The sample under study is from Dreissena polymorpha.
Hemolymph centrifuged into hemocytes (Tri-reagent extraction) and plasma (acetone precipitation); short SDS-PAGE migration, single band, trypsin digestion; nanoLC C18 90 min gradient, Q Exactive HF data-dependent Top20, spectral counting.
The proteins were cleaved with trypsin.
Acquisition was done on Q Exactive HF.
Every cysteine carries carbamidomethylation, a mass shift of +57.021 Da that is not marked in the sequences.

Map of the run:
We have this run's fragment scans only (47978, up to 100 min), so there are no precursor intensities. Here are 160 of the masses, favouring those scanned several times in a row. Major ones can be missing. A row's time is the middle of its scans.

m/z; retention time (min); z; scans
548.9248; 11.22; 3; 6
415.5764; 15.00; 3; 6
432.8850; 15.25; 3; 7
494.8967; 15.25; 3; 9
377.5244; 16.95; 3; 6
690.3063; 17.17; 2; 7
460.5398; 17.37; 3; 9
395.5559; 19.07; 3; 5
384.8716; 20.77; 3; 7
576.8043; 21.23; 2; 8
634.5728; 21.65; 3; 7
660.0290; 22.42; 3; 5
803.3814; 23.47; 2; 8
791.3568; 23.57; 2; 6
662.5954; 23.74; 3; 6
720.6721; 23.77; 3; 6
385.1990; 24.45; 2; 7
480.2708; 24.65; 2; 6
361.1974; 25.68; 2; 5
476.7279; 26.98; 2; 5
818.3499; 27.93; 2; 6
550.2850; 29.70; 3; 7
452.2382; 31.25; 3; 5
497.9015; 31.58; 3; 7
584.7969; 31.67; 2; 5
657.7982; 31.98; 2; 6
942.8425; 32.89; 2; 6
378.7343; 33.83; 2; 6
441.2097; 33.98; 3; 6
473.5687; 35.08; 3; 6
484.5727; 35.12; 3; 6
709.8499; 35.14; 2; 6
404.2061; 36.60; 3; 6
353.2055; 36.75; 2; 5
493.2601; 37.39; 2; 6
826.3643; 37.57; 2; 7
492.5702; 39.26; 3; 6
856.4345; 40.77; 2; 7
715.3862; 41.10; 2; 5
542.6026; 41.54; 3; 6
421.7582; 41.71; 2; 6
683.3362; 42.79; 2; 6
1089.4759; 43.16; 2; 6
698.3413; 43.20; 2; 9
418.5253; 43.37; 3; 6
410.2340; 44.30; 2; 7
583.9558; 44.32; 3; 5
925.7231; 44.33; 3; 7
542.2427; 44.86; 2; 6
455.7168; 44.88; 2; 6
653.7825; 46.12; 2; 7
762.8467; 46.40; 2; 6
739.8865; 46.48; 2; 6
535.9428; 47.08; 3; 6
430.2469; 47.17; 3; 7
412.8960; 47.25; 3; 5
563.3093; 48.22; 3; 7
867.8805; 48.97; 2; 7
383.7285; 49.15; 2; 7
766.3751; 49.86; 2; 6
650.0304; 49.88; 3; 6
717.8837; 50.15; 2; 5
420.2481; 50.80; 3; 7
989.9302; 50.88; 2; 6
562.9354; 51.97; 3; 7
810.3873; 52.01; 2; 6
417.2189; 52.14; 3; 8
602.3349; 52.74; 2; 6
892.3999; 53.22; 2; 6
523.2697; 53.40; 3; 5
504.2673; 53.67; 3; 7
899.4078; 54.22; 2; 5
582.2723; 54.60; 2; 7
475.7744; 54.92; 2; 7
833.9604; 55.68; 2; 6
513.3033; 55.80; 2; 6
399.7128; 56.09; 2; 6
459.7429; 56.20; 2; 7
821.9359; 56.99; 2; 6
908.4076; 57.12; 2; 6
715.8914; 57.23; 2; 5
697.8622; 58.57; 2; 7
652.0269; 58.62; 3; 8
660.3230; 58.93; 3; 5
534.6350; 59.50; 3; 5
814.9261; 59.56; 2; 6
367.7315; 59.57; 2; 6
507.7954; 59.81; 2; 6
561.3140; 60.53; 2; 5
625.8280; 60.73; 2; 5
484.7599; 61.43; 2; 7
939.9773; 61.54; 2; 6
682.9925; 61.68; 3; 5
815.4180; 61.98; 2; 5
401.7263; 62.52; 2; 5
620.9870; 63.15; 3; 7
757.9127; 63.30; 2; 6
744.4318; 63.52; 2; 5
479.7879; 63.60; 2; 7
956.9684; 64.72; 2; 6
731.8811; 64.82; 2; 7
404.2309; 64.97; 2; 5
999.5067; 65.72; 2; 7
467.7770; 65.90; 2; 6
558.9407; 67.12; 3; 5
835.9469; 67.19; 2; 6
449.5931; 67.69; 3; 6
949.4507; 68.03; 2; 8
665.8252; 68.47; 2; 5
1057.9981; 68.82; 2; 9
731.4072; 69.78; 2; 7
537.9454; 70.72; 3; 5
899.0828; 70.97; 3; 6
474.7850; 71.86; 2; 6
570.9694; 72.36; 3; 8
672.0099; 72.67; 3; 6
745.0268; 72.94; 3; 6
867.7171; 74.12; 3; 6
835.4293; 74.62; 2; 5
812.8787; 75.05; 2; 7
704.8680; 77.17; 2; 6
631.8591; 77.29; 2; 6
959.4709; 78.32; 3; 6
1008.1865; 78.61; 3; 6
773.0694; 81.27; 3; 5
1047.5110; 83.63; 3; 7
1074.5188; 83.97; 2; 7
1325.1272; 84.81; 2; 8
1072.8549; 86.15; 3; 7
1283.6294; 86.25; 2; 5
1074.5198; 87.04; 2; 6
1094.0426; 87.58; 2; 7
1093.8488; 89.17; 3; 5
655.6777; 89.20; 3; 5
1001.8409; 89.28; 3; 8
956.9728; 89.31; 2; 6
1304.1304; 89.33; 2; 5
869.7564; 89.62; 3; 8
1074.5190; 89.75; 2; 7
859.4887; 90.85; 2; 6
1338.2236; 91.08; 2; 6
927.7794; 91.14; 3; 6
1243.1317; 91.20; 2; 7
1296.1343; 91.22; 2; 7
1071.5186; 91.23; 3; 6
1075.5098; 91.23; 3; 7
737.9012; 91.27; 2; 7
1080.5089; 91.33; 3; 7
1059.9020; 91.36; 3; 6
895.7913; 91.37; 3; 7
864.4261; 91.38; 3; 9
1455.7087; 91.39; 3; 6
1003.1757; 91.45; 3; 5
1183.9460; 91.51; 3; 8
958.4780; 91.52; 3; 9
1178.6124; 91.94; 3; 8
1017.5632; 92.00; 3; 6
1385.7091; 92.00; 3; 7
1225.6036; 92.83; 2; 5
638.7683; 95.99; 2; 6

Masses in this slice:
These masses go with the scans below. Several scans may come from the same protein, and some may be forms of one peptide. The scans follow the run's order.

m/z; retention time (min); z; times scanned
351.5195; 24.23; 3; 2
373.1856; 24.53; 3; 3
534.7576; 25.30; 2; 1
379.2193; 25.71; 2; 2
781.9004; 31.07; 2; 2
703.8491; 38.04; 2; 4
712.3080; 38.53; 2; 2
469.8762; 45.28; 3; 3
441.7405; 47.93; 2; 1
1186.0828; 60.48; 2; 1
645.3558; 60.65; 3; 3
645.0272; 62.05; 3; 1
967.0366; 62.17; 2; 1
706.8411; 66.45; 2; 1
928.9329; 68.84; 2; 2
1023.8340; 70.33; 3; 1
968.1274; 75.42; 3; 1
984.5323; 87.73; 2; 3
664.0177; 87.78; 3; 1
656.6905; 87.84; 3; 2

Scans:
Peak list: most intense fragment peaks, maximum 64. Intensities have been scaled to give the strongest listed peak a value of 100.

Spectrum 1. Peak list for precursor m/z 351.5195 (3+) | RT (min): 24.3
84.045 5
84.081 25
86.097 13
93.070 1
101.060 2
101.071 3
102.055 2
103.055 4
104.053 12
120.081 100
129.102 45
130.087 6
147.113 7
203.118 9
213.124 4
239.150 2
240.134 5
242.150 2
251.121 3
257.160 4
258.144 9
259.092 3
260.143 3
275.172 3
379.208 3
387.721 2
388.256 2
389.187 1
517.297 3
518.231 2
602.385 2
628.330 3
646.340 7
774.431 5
Assignments:
mz,ion
84.045,imm E-18
84.081,imm K-17
86.097,imm L/I
101.071,imm Q
102.055,imm E
104.053,imm M
120.081,imm F
129.102,y1-18
130.087,y1-17
147.113,y1
242.150,internal-IQ
251.121,a2
257.160,y2-18
258.144,y2-17
259.092,internal-EE
260.143,internal-MK
275.172,y2
379.208,y6-17^2+
387.721,y6^2+
388.256,y3
389.187,internal-MKE
517.297,y4
518.231,internal-MKEE
628.330,y5-18
646.340,y5
774.431,y6
Hits: {"FMKEEIQK": "near certain"}
From: Uncharacterized protein (DPMN_163179, A0A9D4ERL0)

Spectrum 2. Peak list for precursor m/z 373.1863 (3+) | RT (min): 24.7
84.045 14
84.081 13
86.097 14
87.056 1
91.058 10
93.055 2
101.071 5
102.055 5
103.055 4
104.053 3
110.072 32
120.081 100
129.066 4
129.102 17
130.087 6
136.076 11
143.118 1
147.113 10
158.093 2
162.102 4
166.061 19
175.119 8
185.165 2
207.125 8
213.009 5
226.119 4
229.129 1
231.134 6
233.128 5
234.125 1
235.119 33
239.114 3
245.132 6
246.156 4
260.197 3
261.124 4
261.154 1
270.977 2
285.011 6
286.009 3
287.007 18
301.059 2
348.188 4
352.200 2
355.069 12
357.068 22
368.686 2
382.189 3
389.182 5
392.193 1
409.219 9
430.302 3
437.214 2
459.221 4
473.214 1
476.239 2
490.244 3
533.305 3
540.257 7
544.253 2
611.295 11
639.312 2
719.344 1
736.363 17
Assignments:
mz,ion
84.045,imm Q-17
84.081,imm K-17
87.056,imm N
101.071,imm Q
110.072,imm H
120.081,imm F
129.102,y1-18
130.087,y1-17
136.076,imm Y
147.113,y1
245.132,b2
261.154,y2
348.188,y3
368.686,y6^2+
382.189,b3
389.182,internal-PYQ
437.214,y7^2+
459.221,y4-17
639.312,y5
719.344,y6-17
736.363,y6
Hits: {"FPHPYQSNK": "near certain"}
From: Uncharacterized protein (DPMN_163179, A0A9D4ERL0)

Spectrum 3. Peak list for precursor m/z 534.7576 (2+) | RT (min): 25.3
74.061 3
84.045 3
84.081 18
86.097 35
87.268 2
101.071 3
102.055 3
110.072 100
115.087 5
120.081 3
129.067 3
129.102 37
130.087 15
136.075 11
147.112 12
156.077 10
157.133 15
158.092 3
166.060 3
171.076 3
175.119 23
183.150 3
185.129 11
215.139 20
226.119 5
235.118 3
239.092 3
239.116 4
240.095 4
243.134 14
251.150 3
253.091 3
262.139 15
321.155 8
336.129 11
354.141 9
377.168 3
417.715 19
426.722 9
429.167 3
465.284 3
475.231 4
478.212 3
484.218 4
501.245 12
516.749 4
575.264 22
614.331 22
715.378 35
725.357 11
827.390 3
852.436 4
Assignments:
mz,ion
74.061,a1
86.097,imm L/I
110.072,imm H
136.075,imm Y
158.092,y1-17
175.119,y1
215.139,internal-TI
239.116,internal-HT
253.091,internal-DH
321.155,y2-17
336.129,b3-18
354.141,b3
417.715,y6-18^2+
426.722,y6^2+
475.231,y7-18^2+
484.218,y3-17
501.245,y3
614.331,y4
715.378,y5
852.436,y6
Hits: {"TDHTIYYR": "near certain"}
From: Uncharacterized protein (DPMN_163179, A0A9D4ERL0)

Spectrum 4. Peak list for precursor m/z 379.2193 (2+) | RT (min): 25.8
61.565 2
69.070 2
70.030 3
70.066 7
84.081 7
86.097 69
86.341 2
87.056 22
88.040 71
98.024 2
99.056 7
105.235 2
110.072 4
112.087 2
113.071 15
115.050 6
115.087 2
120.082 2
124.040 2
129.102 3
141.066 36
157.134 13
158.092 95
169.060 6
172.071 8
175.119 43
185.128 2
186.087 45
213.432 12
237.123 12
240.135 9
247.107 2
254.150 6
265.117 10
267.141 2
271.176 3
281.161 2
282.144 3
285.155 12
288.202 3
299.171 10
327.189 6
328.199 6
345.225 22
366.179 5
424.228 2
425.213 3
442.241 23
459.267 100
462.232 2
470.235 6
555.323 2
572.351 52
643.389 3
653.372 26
Assignments:
mz,ion
86.097,imm L/I
87.056,a1
112.087,imm R-17
157.134,internal-AI-28
158.092,a2
169.060,b2-17
172.071,internal-NG
175.119,y1
185.128,internal-AI
186.087,b2
271.176,a3
281.161,b3-18
282.144,b3-17
285.155,internal-ING
288.202,y2
299.171,b3
328.199,y3-17
345.225,y3
442.241,y4-17
459.267,y4
470.235,b5
555.323,y5-17
572.351,y5
643.389,y6
Hits: {"NAINGIR": "near certain"}
From: Uncharacterized protein (DPMN_163179, A0A9D4ERL0)

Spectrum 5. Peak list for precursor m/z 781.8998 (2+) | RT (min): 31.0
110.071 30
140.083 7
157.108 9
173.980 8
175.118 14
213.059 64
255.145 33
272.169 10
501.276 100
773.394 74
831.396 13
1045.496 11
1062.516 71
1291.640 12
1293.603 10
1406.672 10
Assignments:
mz,ion
157.108,y1-18
175.118,y1
255.145,y2-17
272.169,y2
501.276,y5
773.394,parent-17^2+
831.396,y8
1045.496,b9-17
1062.516,b9
1291.640,b12
1293.603,y12
1406.672,y13
Hits: {"RLAYVESQDGTAPR": "very likely"}
From: Uncharacterized protein (DPMN_163179, A0A9D4ERL0)

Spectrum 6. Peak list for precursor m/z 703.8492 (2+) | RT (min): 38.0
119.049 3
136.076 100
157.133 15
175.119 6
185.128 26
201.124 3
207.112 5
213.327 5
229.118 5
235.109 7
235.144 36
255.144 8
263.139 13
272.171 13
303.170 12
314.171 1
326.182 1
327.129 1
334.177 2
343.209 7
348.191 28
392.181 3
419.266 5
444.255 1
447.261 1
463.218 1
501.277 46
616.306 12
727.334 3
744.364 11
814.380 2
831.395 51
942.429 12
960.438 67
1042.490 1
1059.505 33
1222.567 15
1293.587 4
Against scan 5, the neutral mass is about 156.10 Da lighter. The peaks in common include that scan's y1, y2, y5 and y8.
Assignments:
mz,ion
136.076,imm Y
157.133,a2
175.119,y1
185.128,b2
201.124,internal-VE-28
207.112,internal-AY-28
229.118,internal-VE
235.109,internal-AY
235.144,internal-YV-28
255.144,y2-17
263.139,internal-YV
272.171,y2
326.182,y3-17
334.177,internal-AYV
343.209,y3
348.191,b3
392.181,internal-YVE
419.266,a4
444.255,y4
447.261,b4
463.218,internal-AYVE
501.277,y5
616.306,y6
727.334,y7-17
744.364,y7
831.395,y8
942.429,y9-18
960.438,y9
1059.505,y10
1222.567,y11
Hits: {"LAYVESQDGTAPR": "near certain"}
From: Uncharacterized protein (DPMN_163179, A0A9D4ERL0)

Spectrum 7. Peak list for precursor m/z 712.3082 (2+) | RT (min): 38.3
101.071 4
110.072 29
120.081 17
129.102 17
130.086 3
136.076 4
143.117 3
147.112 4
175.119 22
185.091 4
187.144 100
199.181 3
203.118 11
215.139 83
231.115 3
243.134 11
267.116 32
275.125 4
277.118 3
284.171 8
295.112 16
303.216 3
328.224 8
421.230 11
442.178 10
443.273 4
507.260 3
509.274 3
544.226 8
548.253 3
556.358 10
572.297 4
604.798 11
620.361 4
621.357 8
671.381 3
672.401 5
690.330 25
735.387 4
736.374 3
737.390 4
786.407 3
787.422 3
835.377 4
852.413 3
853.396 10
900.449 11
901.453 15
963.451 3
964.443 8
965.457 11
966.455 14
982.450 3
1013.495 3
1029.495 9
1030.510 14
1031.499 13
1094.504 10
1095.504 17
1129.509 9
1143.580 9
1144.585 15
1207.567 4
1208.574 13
Assignments:
mz,ion
110.072,imm H
120.081,imm F
129.102,y1-18
130.086,y1-17
136.076,imm Y
147.112,y1
231.115,b2-64
267.116,a2
284.171,y2
295.112,b2
421.230,y3
442.178,b3
544.226,internal-PGDHH
690.330,y6
835.377,y7-18
853.396,y7
982.450,y8
1129.509,y9
Hits: {"M[+15.9949]FFEYPGDHHK": "near certain"}
From: Uncharacterized protein (DPMN_163179, A0A9D4ERL0)

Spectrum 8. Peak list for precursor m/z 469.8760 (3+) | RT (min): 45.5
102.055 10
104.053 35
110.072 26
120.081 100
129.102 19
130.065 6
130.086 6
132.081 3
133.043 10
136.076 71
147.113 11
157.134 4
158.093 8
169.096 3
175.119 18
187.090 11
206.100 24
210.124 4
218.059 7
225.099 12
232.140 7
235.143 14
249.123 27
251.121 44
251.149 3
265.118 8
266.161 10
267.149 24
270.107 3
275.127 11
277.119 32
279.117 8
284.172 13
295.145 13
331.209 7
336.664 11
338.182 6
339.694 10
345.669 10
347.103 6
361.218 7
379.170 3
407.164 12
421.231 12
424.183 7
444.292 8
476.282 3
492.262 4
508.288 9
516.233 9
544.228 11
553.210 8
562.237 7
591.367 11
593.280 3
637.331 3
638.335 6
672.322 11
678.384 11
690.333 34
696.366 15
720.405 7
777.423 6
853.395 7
Against scan 7, the neutral mass is about 16.00 Da lighter. Shared peaks include that scan's y1, y2, y3, y6 and y7. Moved by the same mass: that scan's b2 to 279.117.
Assignments:
mz,ion
102.055,imm E
104.053,imm M
110.072,imm H
120.081,imm F
129.102,y1-18
130.086,y1-17
136.076,imm Y
147.113,y1
249.123,internal-FE-28
251.121,a2
266.161,y2-18
267.149,y2-17
270.107,internal-PGD
275.127,internal-HH
277.119,internal-FE
279.117,b2
284.172,y2
295.145,internal-FF
336.664,y6-18^2+
345.669,y6^2+
407.164,internal-PGDH
421.231,y3
424.183,internal-FFE
544.228,internal-PGDHH
593.280,y5
672.322,y6-18
690.333,y6
853.395,y7
Hits: {"MFFEYPGDHHK": "near certain"}
From: Uncharacterized protein (DPMN_163179, A0A9D4ERL0)

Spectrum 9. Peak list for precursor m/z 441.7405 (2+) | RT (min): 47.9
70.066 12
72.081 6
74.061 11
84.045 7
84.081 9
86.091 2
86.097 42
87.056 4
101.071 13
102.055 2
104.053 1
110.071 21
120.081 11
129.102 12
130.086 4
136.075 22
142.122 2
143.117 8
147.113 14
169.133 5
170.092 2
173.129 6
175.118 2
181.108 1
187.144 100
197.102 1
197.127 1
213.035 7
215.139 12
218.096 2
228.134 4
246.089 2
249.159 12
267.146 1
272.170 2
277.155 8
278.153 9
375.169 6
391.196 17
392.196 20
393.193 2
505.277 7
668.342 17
Assignments:
mz,ion
74.061,a1
84.081,imm K-17
86.097,imm L/I
87.056,imm N
104.053,imm M
129.102,y1-18
130.086,y1-17
136.075,imm Y
147.113,y1
187.144,a2
197.127,b2-18
215.139,b2
218.096,internal-NM-28
228.134,internal-IN
246.089,internal-NM
249.159,internal-LY-28
277.155,internal-LY
278.153,y2
375.169,y3-17
391.196,internal-YIN
392.196,y3
505.277,y4
668.342,y5
Hits: {"TLYINMK": "near certain"}
From: Uncharacterized protein (DPMN_163179, A0A9D4ERL0)

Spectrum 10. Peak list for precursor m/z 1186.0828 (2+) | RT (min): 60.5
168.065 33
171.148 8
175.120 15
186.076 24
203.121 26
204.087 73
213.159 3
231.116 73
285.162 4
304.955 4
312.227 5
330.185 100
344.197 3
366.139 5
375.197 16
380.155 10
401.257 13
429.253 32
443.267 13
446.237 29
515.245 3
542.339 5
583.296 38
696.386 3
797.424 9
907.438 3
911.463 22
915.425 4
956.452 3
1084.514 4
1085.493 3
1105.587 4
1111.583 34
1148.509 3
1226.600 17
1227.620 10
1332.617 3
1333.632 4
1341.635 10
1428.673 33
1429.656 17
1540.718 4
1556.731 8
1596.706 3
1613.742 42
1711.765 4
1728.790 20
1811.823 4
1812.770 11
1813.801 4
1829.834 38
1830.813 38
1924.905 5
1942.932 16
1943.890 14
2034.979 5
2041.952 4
Assignments:
mz,ion
175.120,y1
203.121,a2
213.159,internal-VI
231.116,b2
312.227,internal-VVI
330.185,b3
375.197,y3
401.257,a4
429.253,b4
443.267,internal-MVVI
446.237,y4
542.339,b5
583.296,y5
696.386,y6
797.424,y7
911.463,y8
915.425,y17^2+
1111.583,y10
1226.600,y11
1341.635,y12
1428.673,y13
1556.731,y14
1596.706,y15-17
1613.742,y15
1711.765,y16-17
1728.790,y16
1811.823,y17-18
1812.770,y17-17
1829.834,y17
1924.905,y18-18
1942.932,y18
2041.952,y19
Hits: {"VMVVITDGQSDDSINTLHAAER": "near certain"}
From: Uncharacterized protein (DPMN_163179, A0A9D4ERL0)

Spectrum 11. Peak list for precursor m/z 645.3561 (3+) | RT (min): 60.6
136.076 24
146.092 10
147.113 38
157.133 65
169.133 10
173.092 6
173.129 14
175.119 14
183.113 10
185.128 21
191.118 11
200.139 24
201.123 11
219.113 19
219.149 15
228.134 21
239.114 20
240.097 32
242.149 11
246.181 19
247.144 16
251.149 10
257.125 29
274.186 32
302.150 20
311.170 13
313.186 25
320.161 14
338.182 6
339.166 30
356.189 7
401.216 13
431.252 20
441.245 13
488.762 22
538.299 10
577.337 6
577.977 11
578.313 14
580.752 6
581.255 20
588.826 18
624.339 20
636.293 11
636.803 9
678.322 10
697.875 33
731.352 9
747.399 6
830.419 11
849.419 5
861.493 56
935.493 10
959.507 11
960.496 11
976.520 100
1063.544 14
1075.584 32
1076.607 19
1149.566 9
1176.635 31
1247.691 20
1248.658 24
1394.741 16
Assignments:
mz,ion
136.076,imm Y
147.113,y1
157.133,a2
173.092,internal-AT
173.129,internal-TV-28
183.113,internal-TV-18
185.128,b2
191.118,internal-FA-28
200.139,internal-QV-28
201.123,internal-TV
219.113,internal-FA
219.149,internal-VF-28
228.134,internal-QV
242.149,internal-LQ
246.181,y2
247.144,internal-VF
257.125,internal-QQ
302.150,internal-FAT-18
313.186,b3
320.161,internal-FAT
431.252,y8^2+
441.245,b4
488.762,y9^2+
538.299,y10^2+
577.337,y5
588.826,y11^2+
624.339,y12^2+
697.875,y13^2+
747.399,y14^2+
861.493,y8
976.520,y9
1075.584,y10
1176.635,y11
1394.741,y13
Hits: {"ALQQVFATVN[+0.9840]GARPYAVK": "near certain"}
From: Uncharacterized protein (DPMN_163179, A0A9D4ERL0)

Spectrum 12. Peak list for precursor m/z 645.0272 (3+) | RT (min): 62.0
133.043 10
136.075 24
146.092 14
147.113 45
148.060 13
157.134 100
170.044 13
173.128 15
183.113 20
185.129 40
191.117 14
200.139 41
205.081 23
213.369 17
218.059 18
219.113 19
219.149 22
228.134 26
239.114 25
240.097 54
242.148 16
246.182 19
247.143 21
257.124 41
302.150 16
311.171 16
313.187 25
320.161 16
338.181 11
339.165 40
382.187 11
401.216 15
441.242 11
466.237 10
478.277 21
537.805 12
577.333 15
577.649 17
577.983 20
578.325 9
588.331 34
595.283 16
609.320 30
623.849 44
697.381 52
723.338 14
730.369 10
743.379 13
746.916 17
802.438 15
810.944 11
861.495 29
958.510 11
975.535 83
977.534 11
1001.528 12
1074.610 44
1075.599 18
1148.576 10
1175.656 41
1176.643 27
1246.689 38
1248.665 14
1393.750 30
Against scan 11, this peptide measures about 0.99 Da lighter. Shared peaks include that scan's b2, b3, b4, y1, y2, y5 and y8. Shifted by that mass, divided by the ion's charge: scan 11's y9 to 975.535, y10 to 1074.610, y10^2+ to 537.805, y11 to 1175.656, y11^2+ to 588.331.
Assignments:
mz,ion
136.075,imm Y
147.113,y1
157.134,a2
185.129,b2
191.117,internal-FA-28
200.139,internal-QV-28
219.113,internal-FA
219.149,internal-VF-28
228.134,internal-QV
242.148,internal-LQ
246.182,y2
247.143,internal-VF
257.124,internal-QQ
302.150,internal-FAT-18
313.187,b3
320.161,internal-FAT
441.242,b4
537.805,y10^2+
577.333,y5
588.331,y11^2+
623.849,y12^2+
697.381,y13^2+
746.916,y14^2+
802.438,y15-17^2+
810.944,y15^2+
861.495,y8
958.510,y9-17
975.535,y9
1074.610,y10
1175.656,y11
1246.689,y12
1393.750,y13
Hits: {"ALQQVFATVNGARPYAVK": "near certain"}
From: Uncharacterized protein (DPMN_163179, A0A9D4ERL0)

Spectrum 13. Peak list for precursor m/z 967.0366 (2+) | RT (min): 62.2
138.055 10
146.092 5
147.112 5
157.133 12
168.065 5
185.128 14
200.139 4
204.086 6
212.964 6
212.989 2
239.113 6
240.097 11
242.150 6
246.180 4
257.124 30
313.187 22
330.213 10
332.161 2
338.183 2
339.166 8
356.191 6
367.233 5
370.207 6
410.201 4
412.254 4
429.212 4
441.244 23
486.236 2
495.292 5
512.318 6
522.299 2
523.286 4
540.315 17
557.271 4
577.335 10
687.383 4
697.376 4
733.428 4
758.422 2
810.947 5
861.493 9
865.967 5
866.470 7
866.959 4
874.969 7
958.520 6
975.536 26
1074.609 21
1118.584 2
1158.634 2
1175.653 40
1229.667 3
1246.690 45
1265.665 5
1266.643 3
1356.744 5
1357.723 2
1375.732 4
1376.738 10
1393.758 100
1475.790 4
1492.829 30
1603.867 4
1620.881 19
The same neutral mass as scan 12, at another charge and at about the same time. The peaks in common include that scan's y8, y9, y10, y11, y12, y13, y13^2+ and y15^2+.
Assignments:
mz,ion
147.112,y1
157.133,a2
185.128,b2
242.150,internal-LQ
246.180,y2
257.124,internal-QQ
313.187,b3
332.161,internal-PYA
356.191,internal-QQV
370.207,internal-LQQ
441.244,b4
512.318,a5
522.299,b5-18
523.286,b5-17
540.315,b5
577.335,y5
687.383,b6
697.376,y13^2+
733.428,y6
758.422,b7
810.947,y15^2+
861.493,y8
865.967,y16-18^2+
866.470,y16-17^2+
874.969,y16^2+
958.520,b9
975.536,y9
1074.609,y10
1158.634,y11-17
1175.653,y11
1229.667,y12-17
1246.690,y12
1356.744,b13
1375.732,y13-18
1376.738,y13-17
1393.758,y13
1475.790,y14-17
1492.829,y14
1603.867,y15-17
1620.881,y15
Hits: {"ALQQVFATVNGARPYAVK": "near certain"}
From: Uncharacterized protein (DPMN_163179, A0A9D4ERL0)

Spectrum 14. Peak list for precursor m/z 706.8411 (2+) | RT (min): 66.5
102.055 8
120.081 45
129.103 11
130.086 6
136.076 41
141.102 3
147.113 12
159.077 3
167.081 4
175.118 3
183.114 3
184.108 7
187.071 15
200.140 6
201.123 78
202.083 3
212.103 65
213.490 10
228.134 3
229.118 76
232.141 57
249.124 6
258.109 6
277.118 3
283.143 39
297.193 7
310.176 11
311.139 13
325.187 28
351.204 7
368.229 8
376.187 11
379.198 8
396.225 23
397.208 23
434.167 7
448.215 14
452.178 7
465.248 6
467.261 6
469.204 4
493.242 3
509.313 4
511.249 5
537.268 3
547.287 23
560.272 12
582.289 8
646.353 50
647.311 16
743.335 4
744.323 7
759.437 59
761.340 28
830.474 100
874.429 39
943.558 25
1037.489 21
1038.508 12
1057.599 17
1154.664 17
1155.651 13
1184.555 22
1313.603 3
Assignments:
mz,ion
102.055,imm E
120.081,imm F
129.103,y1-18
130.086,y1-17
136.076,imm Y
147.113,y1
201.123,a2
229.118,b2
310.176,y2
376.187,b3
379.198,y3-18
397.208,y3
452.178,internal-NSYS
560.272,y4
743.335,y6-18
744.323,y6-17
761.340,y6
874.429,y7
1037.489,y8
1184.555,y9
1313.603,y10
Hits: {"VEFYLNSYSYK": "near certain"}
From: Uncharacterized protein (DPMN_163179, A0A9D4ERL0)
Probable second peptide in the scan: ADAPNIAIVVTDGR (2+, m/z 706.38): y1 175.118, b2 187.071, y2 232.141, b3 258.109, y4 448.215, b5 469.204, y5 547.287, b6 582.289, y6 646.353, y7 759.437, y8 830.474, y9 943.558, y10 1057.599

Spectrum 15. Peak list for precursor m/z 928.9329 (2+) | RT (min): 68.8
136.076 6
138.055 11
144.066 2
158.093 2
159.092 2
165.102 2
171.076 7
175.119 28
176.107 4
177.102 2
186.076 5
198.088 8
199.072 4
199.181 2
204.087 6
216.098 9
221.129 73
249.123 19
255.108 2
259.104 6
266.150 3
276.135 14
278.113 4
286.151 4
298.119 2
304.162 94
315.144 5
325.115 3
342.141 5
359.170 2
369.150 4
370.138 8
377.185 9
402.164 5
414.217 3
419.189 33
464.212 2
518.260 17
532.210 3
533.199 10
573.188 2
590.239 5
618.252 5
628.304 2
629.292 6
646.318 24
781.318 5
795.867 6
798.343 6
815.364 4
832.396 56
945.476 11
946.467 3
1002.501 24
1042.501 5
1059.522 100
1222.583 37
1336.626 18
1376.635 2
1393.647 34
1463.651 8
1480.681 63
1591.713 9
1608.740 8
Assignments:
mz,ion
136.076,imm Y
158.093,y1-17
159.092,imm W
175.119,y1
198.088,internal-QS-18
216.098,internal-QS
221.129,a2
249.123,b2
259.104,internal-SGN
276.135,internal-FQ
278.113,internal-NY
286.151,y2-18
304.162,y2
315.144,internal-WQ
359.170,b3-18
377.185,b3
402.164,y3-17
419.189,y3
464.212,b4
518.260,y4
618.252,b6-17
628.304,y5-18
629.292,y5-17
646.318,y5
781.318,b7-17
795.867,y14-18^2+
798.343,b7
815.364,y6-17
832.396,y6
945.476,y7
1002.501,y8
1042.501,y9-17
1059.522,y9
1222.583,y10
1336.626,y11
1376.635,y12-17
1393.647,y12
1463.651,y13-17
1480.681,y13
1591.713,y14-17
1608.740,y14
Hits: {"TFQSGNYGGIWQVDER": "near certain"}
From: Uncharacterized protein (DPMN_163179, A0A9D4ERL0)

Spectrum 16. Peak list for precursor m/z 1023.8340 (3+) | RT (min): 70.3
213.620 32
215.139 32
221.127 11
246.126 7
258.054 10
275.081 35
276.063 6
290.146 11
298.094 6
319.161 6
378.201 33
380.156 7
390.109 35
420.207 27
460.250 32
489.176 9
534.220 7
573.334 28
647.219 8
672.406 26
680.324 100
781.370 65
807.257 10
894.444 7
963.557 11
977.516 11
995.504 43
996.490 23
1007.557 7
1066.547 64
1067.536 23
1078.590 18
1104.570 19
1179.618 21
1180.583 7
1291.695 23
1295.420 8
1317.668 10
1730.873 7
Assignments:
mz,ion
215.139,b2
275.081,internal-NC
319.161,y3
378.201,b3
420.207,y4
534.220,internal-PYTGD
680.324,y6
781.370,y7
894.444,y8
1066.547,y10
1179.618,y11
Hits: {"TLYINM[+15.9949]KDPTTAYSNCIATITPYTGDK at M+1": "likely"}
From: Uncharacterized protein (DPMN_163179, A0A9D4ERL0), if the peptide is right

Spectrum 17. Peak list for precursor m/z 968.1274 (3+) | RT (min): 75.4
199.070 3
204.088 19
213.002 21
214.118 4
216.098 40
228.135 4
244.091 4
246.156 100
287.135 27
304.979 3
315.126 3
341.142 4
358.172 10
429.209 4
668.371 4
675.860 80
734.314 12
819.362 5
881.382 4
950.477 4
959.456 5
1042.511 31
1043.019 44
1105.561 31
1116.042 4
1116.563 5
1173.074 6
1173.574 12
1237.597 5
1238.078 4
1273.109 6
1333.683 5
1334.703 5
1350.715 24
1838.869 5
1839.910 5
Assignments:
mz,ion
199.070,b2-17
214.118,internal-AAA
216.098,b2
244.091,internal-EN
246.156,y2
287.135,b3
341.142,b4-17
358.172,b4
429.209,b5
668.371,y6
675.860,y12^2+
734.314,internal-PFCTID
819.362,b8
1042.511,y18^2+
1043.019,y18^2+ iso1
1116.042,y19^2+
1173.074,y20^2+
1173.574,y20^2+ iso1
1237.597,y21^2+
1273.109,y22^2+
1333.683,y12-17
1350.715,y12
1839.910,y16
Hits: {"SQAAAENFPFCTIDPNESRVPIPDAR": "very likely"}
From: Obg-like ATPase 1 (DPMN_128752, A0A9D4H1F8)

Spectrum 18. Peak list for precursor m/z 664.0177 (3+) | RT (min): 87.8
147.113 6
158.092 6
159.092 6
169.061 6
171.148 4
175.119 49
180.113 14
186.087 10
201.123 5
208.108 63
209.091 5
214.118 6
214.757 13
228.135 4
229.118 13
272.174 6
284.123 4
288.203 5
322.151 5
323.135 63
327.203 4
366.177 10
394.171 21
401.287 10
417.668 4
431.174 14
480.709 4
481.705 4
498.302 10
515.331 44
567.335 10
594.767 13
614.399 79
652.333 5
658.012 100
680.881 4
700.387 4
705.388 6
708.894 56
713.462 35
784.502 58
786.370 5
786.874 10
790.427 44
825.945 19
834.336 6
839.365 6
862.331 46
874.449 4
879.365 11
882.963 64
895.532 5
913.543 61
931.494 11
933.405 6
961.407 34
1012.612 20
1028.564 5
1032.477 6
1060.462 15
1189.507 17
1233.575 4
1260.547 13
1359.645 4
Assignments:
mz,ion
158.092,y1-17
175.119,y1
186.087,internal-NA
201.123,internal-VE-28
208.108,b2-18
209.091,b2-17
214.118,internal-VN
228.135,internal-NI
229.118,internal-VE
288.203,y2
322.151,b3-18
323.135,b3-17
327.203,internal-VNI
394.171,b4-17
401.287,y3
498.302,y4-17
515.331,y4
614.399,y5
658.012,parent-18^3+
700.387,y13-17^2+
708.894,y13^2+
713.462,y6
784.502,y7
790.427,y14^2+
825.945,y15^2+
862.331,b8-17
874.449,y16-17^2+
879.365,b8
882.963,y16^2+
895.532,y8-18
913.543,y8
931.494,y17^2+
961.407,b9-17
1012.612,y9
1060.462,b10-17
1189.507,b11-17
1260.547,b12-17
Hits: {"QPNAYGPEVVEAVVNIIR + a sodium ion in place of a proton (+21.982 Da) (site open)": "very likely"}
From: Uncharacterized protein (DPMN_163179, A0A9D4ERL0)

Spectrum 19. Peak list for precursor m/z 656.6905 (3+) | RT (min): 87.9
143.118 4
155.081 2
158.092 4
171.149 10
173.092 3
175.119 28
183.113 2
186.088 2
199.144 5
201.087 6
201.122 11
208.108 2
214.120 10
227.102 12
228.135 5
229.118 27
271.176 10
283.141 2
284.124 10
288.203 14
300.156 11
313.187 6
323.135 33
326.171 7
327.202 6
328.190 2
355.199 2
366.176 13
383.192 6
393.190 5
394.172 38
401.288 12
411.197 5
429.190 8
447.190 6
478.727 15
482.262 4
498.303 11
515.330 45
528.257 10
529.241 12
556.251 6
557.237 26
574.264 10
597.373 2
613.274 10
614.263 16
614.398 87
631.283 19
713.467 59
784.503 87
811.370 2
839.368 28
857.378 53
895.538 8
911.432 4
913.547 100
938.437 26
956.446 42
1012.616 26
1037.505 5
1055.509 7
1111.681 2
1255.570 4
Against scan 18, this peptide measures about 21.98 Da lighter. The peaks in common include that scan's y2, y3, y4, y5, y6, y7, y8 and y9. Moved by the same mass: that scan's b8 to 857.378.
Assignments:
mz,ion
155.081,internal-GP
158.092,y1-17
171.149,internal-VV-28
173.092,internal-EA-28
175.119,y1
186.088,internal-NA
199.144,internal-VV
201.087,internal-EA
201.122,internal-EV-28
208.108,b2-18
214.120,internal-VN
227.102,internal-PE
228.135,internal-NI
229.118,internal-EV
271.176,y2-17
283.141,internal-PNA
284.124,internal-GPE
288.203,y2
300.156,internal-VEA
313.187,internal-VVN
323.135,b3-17
326.171,internal-PEV
327.202,internal-VNI
383.192,internal-GPEV
393.190,b4-18
394.172,b4-17
401.288,y3
411.197,b4
447.190,internal-YGPE
498.303,y4-17
515.330,y4
556.251,b5-18
557.237,b5-17
574.264,b5
597.373,y5-17
613.274,b6-18
614.263,b6-17
614.398,y5
631.283,b6
713.467,y6
784.503,y7
839.368,b8-18
857.378,b8
895.538,y8-18
913.547,y8
938.437,b9-18
956.446,b9
1012.616,y9
1037.505,b10-18
1055.509,b10
1111.681,y10
Hits: {"QPNAYGPEVVEAVVNIIR": "near certain"}
From: Uncharacterized protein (DPMN_163179, A0A9D4ERL0)

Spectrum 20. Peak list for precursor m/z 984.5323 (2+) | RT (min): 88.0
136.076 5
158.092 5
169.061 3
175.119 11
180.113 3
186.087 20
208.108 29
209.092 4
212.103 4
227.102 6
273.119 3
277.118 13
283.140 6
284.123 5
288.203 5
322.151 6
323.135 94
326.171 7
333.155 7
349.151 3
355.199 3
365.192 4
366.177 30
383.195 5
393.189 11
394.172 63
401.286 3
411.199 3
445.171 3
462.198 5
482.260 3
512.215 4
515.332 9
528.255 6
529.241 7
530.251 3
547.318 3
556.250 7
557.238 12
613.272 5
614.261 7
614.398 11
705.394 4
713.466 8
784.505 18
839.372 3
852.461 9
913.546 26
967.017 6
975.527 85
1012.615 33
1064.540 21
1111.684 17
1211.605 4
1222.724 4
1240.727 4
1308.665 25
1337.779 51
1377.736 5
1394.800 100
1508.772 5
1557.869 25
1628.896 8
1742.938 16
The same neutral mass as scan 19, at another charge and at about the same time. Shared peaks include that scan's y3, y4, y5, y6, y7, y8, y9 and y10.
Assignments:
mz,ion
136.076,imm Y
158.092,y1-17
175.119,y1
186.087,internal-NA
208.108,b2-18
209.092,b2-17
212.103,internal-PN
227.102,internal-PE
283.140,internal-PNA
284.123,internal-GPE
288.203,y2
322.151,b3-18
323.135,b3-17
326.171,internal-PEV
349.151,internal-NAY
383.195,internal-GPEV
393.189,b4-18
394.172,b4-17
401.286,y3
411.199,b4
515.332,y4
556.250,b5-18
557.238,b5-17
613.272,b6-18
614.261,b6-17
614.398,y5
713.466,y6
784.505,y7
839.372,b8-18
913.546,y8
975.527,parent-18^2+
1012.615,y9
1111.684,y10
1222.724,y11-18
1240.727,y11
1337.779,y12
1394.800,y13
1557.869,y14
1628.896,y15
1742.938,y16
Hits: {"QPNAYGPEVVEAVVNIIR": "near certain"}
From: Uncharacterized protein (DPMN_163179, A0A9D4ERL0)

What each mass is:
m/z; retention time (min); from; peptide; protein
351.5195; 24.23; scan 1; FMKEEIQK; Uncharacterized protein (A0A9D4ERL0)
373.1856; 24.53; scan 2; FPHPYQSNK; Uncharacterized protein (A0A9D4ERL0)
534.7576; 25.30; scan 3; TDHTIYYR; Uncharacterized protein (A0A9D4ERL0)
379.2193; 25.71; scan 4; NAINGIR; Uncharacterized protein (A0A9D4ERL0)
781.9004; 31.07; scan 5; RLAYVESQDGTAPR; Uncharacterized protein (A0A9D4ERL0)
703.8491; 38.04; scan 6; LAYVESQDGTAPR; Uncharacterized protein (A0A9D4ERL0)
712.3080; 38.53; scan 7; M[+15.9949]FFEYPGDHHK; Uncharacterized protein (A0A9D4ERL0)
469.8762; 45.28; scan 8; MFFEYPGDHHK; Uncharacterized protein (A0A9D4ERL0)
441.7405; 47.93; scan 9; TLYINMK; Uncharacterized protein (A0A9D4ERL0)
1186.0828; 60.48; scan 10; VMVVITDGQSDDSINTLHAAER; Uncharacterized protein (A0A9D4ERL0)
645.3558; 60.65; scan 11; ALQQVFATVN[+0.9840]GARPYAVK; Uncharacterized protein (A0A9D4ERL0)
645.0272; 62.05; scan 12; ALQQVFATVNGARPYAVK; Uncharacterized protein (A0A9D4ERL0)
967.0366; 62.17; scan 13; ALQQVFATVNGARPYAVK; Uncharacterized protein (A0A9D4ERL0)
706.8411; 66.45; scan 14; VEFYLNSYSYK; Uncharacterized protein (A0A9D4ERL0)
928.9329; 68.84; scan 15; TFQSGNYGGIWQVDER; Uncharacterized protein (A0A9D4ERL0)
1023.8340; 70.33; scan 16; TLYINM[+15.9949]KDPTTAYSNCIATITPYTGDK at M+1 (uncertain); Uncharacterized protein (A0A9D4ERL0), if the peptide is right
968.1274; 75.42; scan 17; SQAAAENFPFCTIDPNESRVPIPDAR; Obg-like ATPase 1 (A0A9D4H1F8)
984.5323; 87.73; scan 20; QPNAYGPEVVEAVVNIIR; Uncharacterized protein (A0A9D4ERL0)
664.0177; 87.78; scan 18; QPNAYGPEVVEAVVNIIR with a sodium ion in place of a proton (+21.982 Da); the site is not settled; Uncharacterized protein (A0A9D4ERL0)
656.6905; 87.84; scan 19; QPNAYGPEVVEAVVNIIR; Uncharacterized protein (A0A9D4ERL0)

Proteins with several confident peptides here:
- Scans 1, 2, 3, 4, 5, 6, 7, 8, 9, 10, 11, 12, 13, 14, 15, 18, 19 and 20: 13 peptides of Uncharacterized protein (DPMN_163179, A0A9D4ERL0). These scans cover residues 29-46, 60-89, 238-248, 253-259, 274-313, 358-365, 446-452, 473-480, 517-525 and 586-596 of its 724 residues. Scan 16 may belong here too.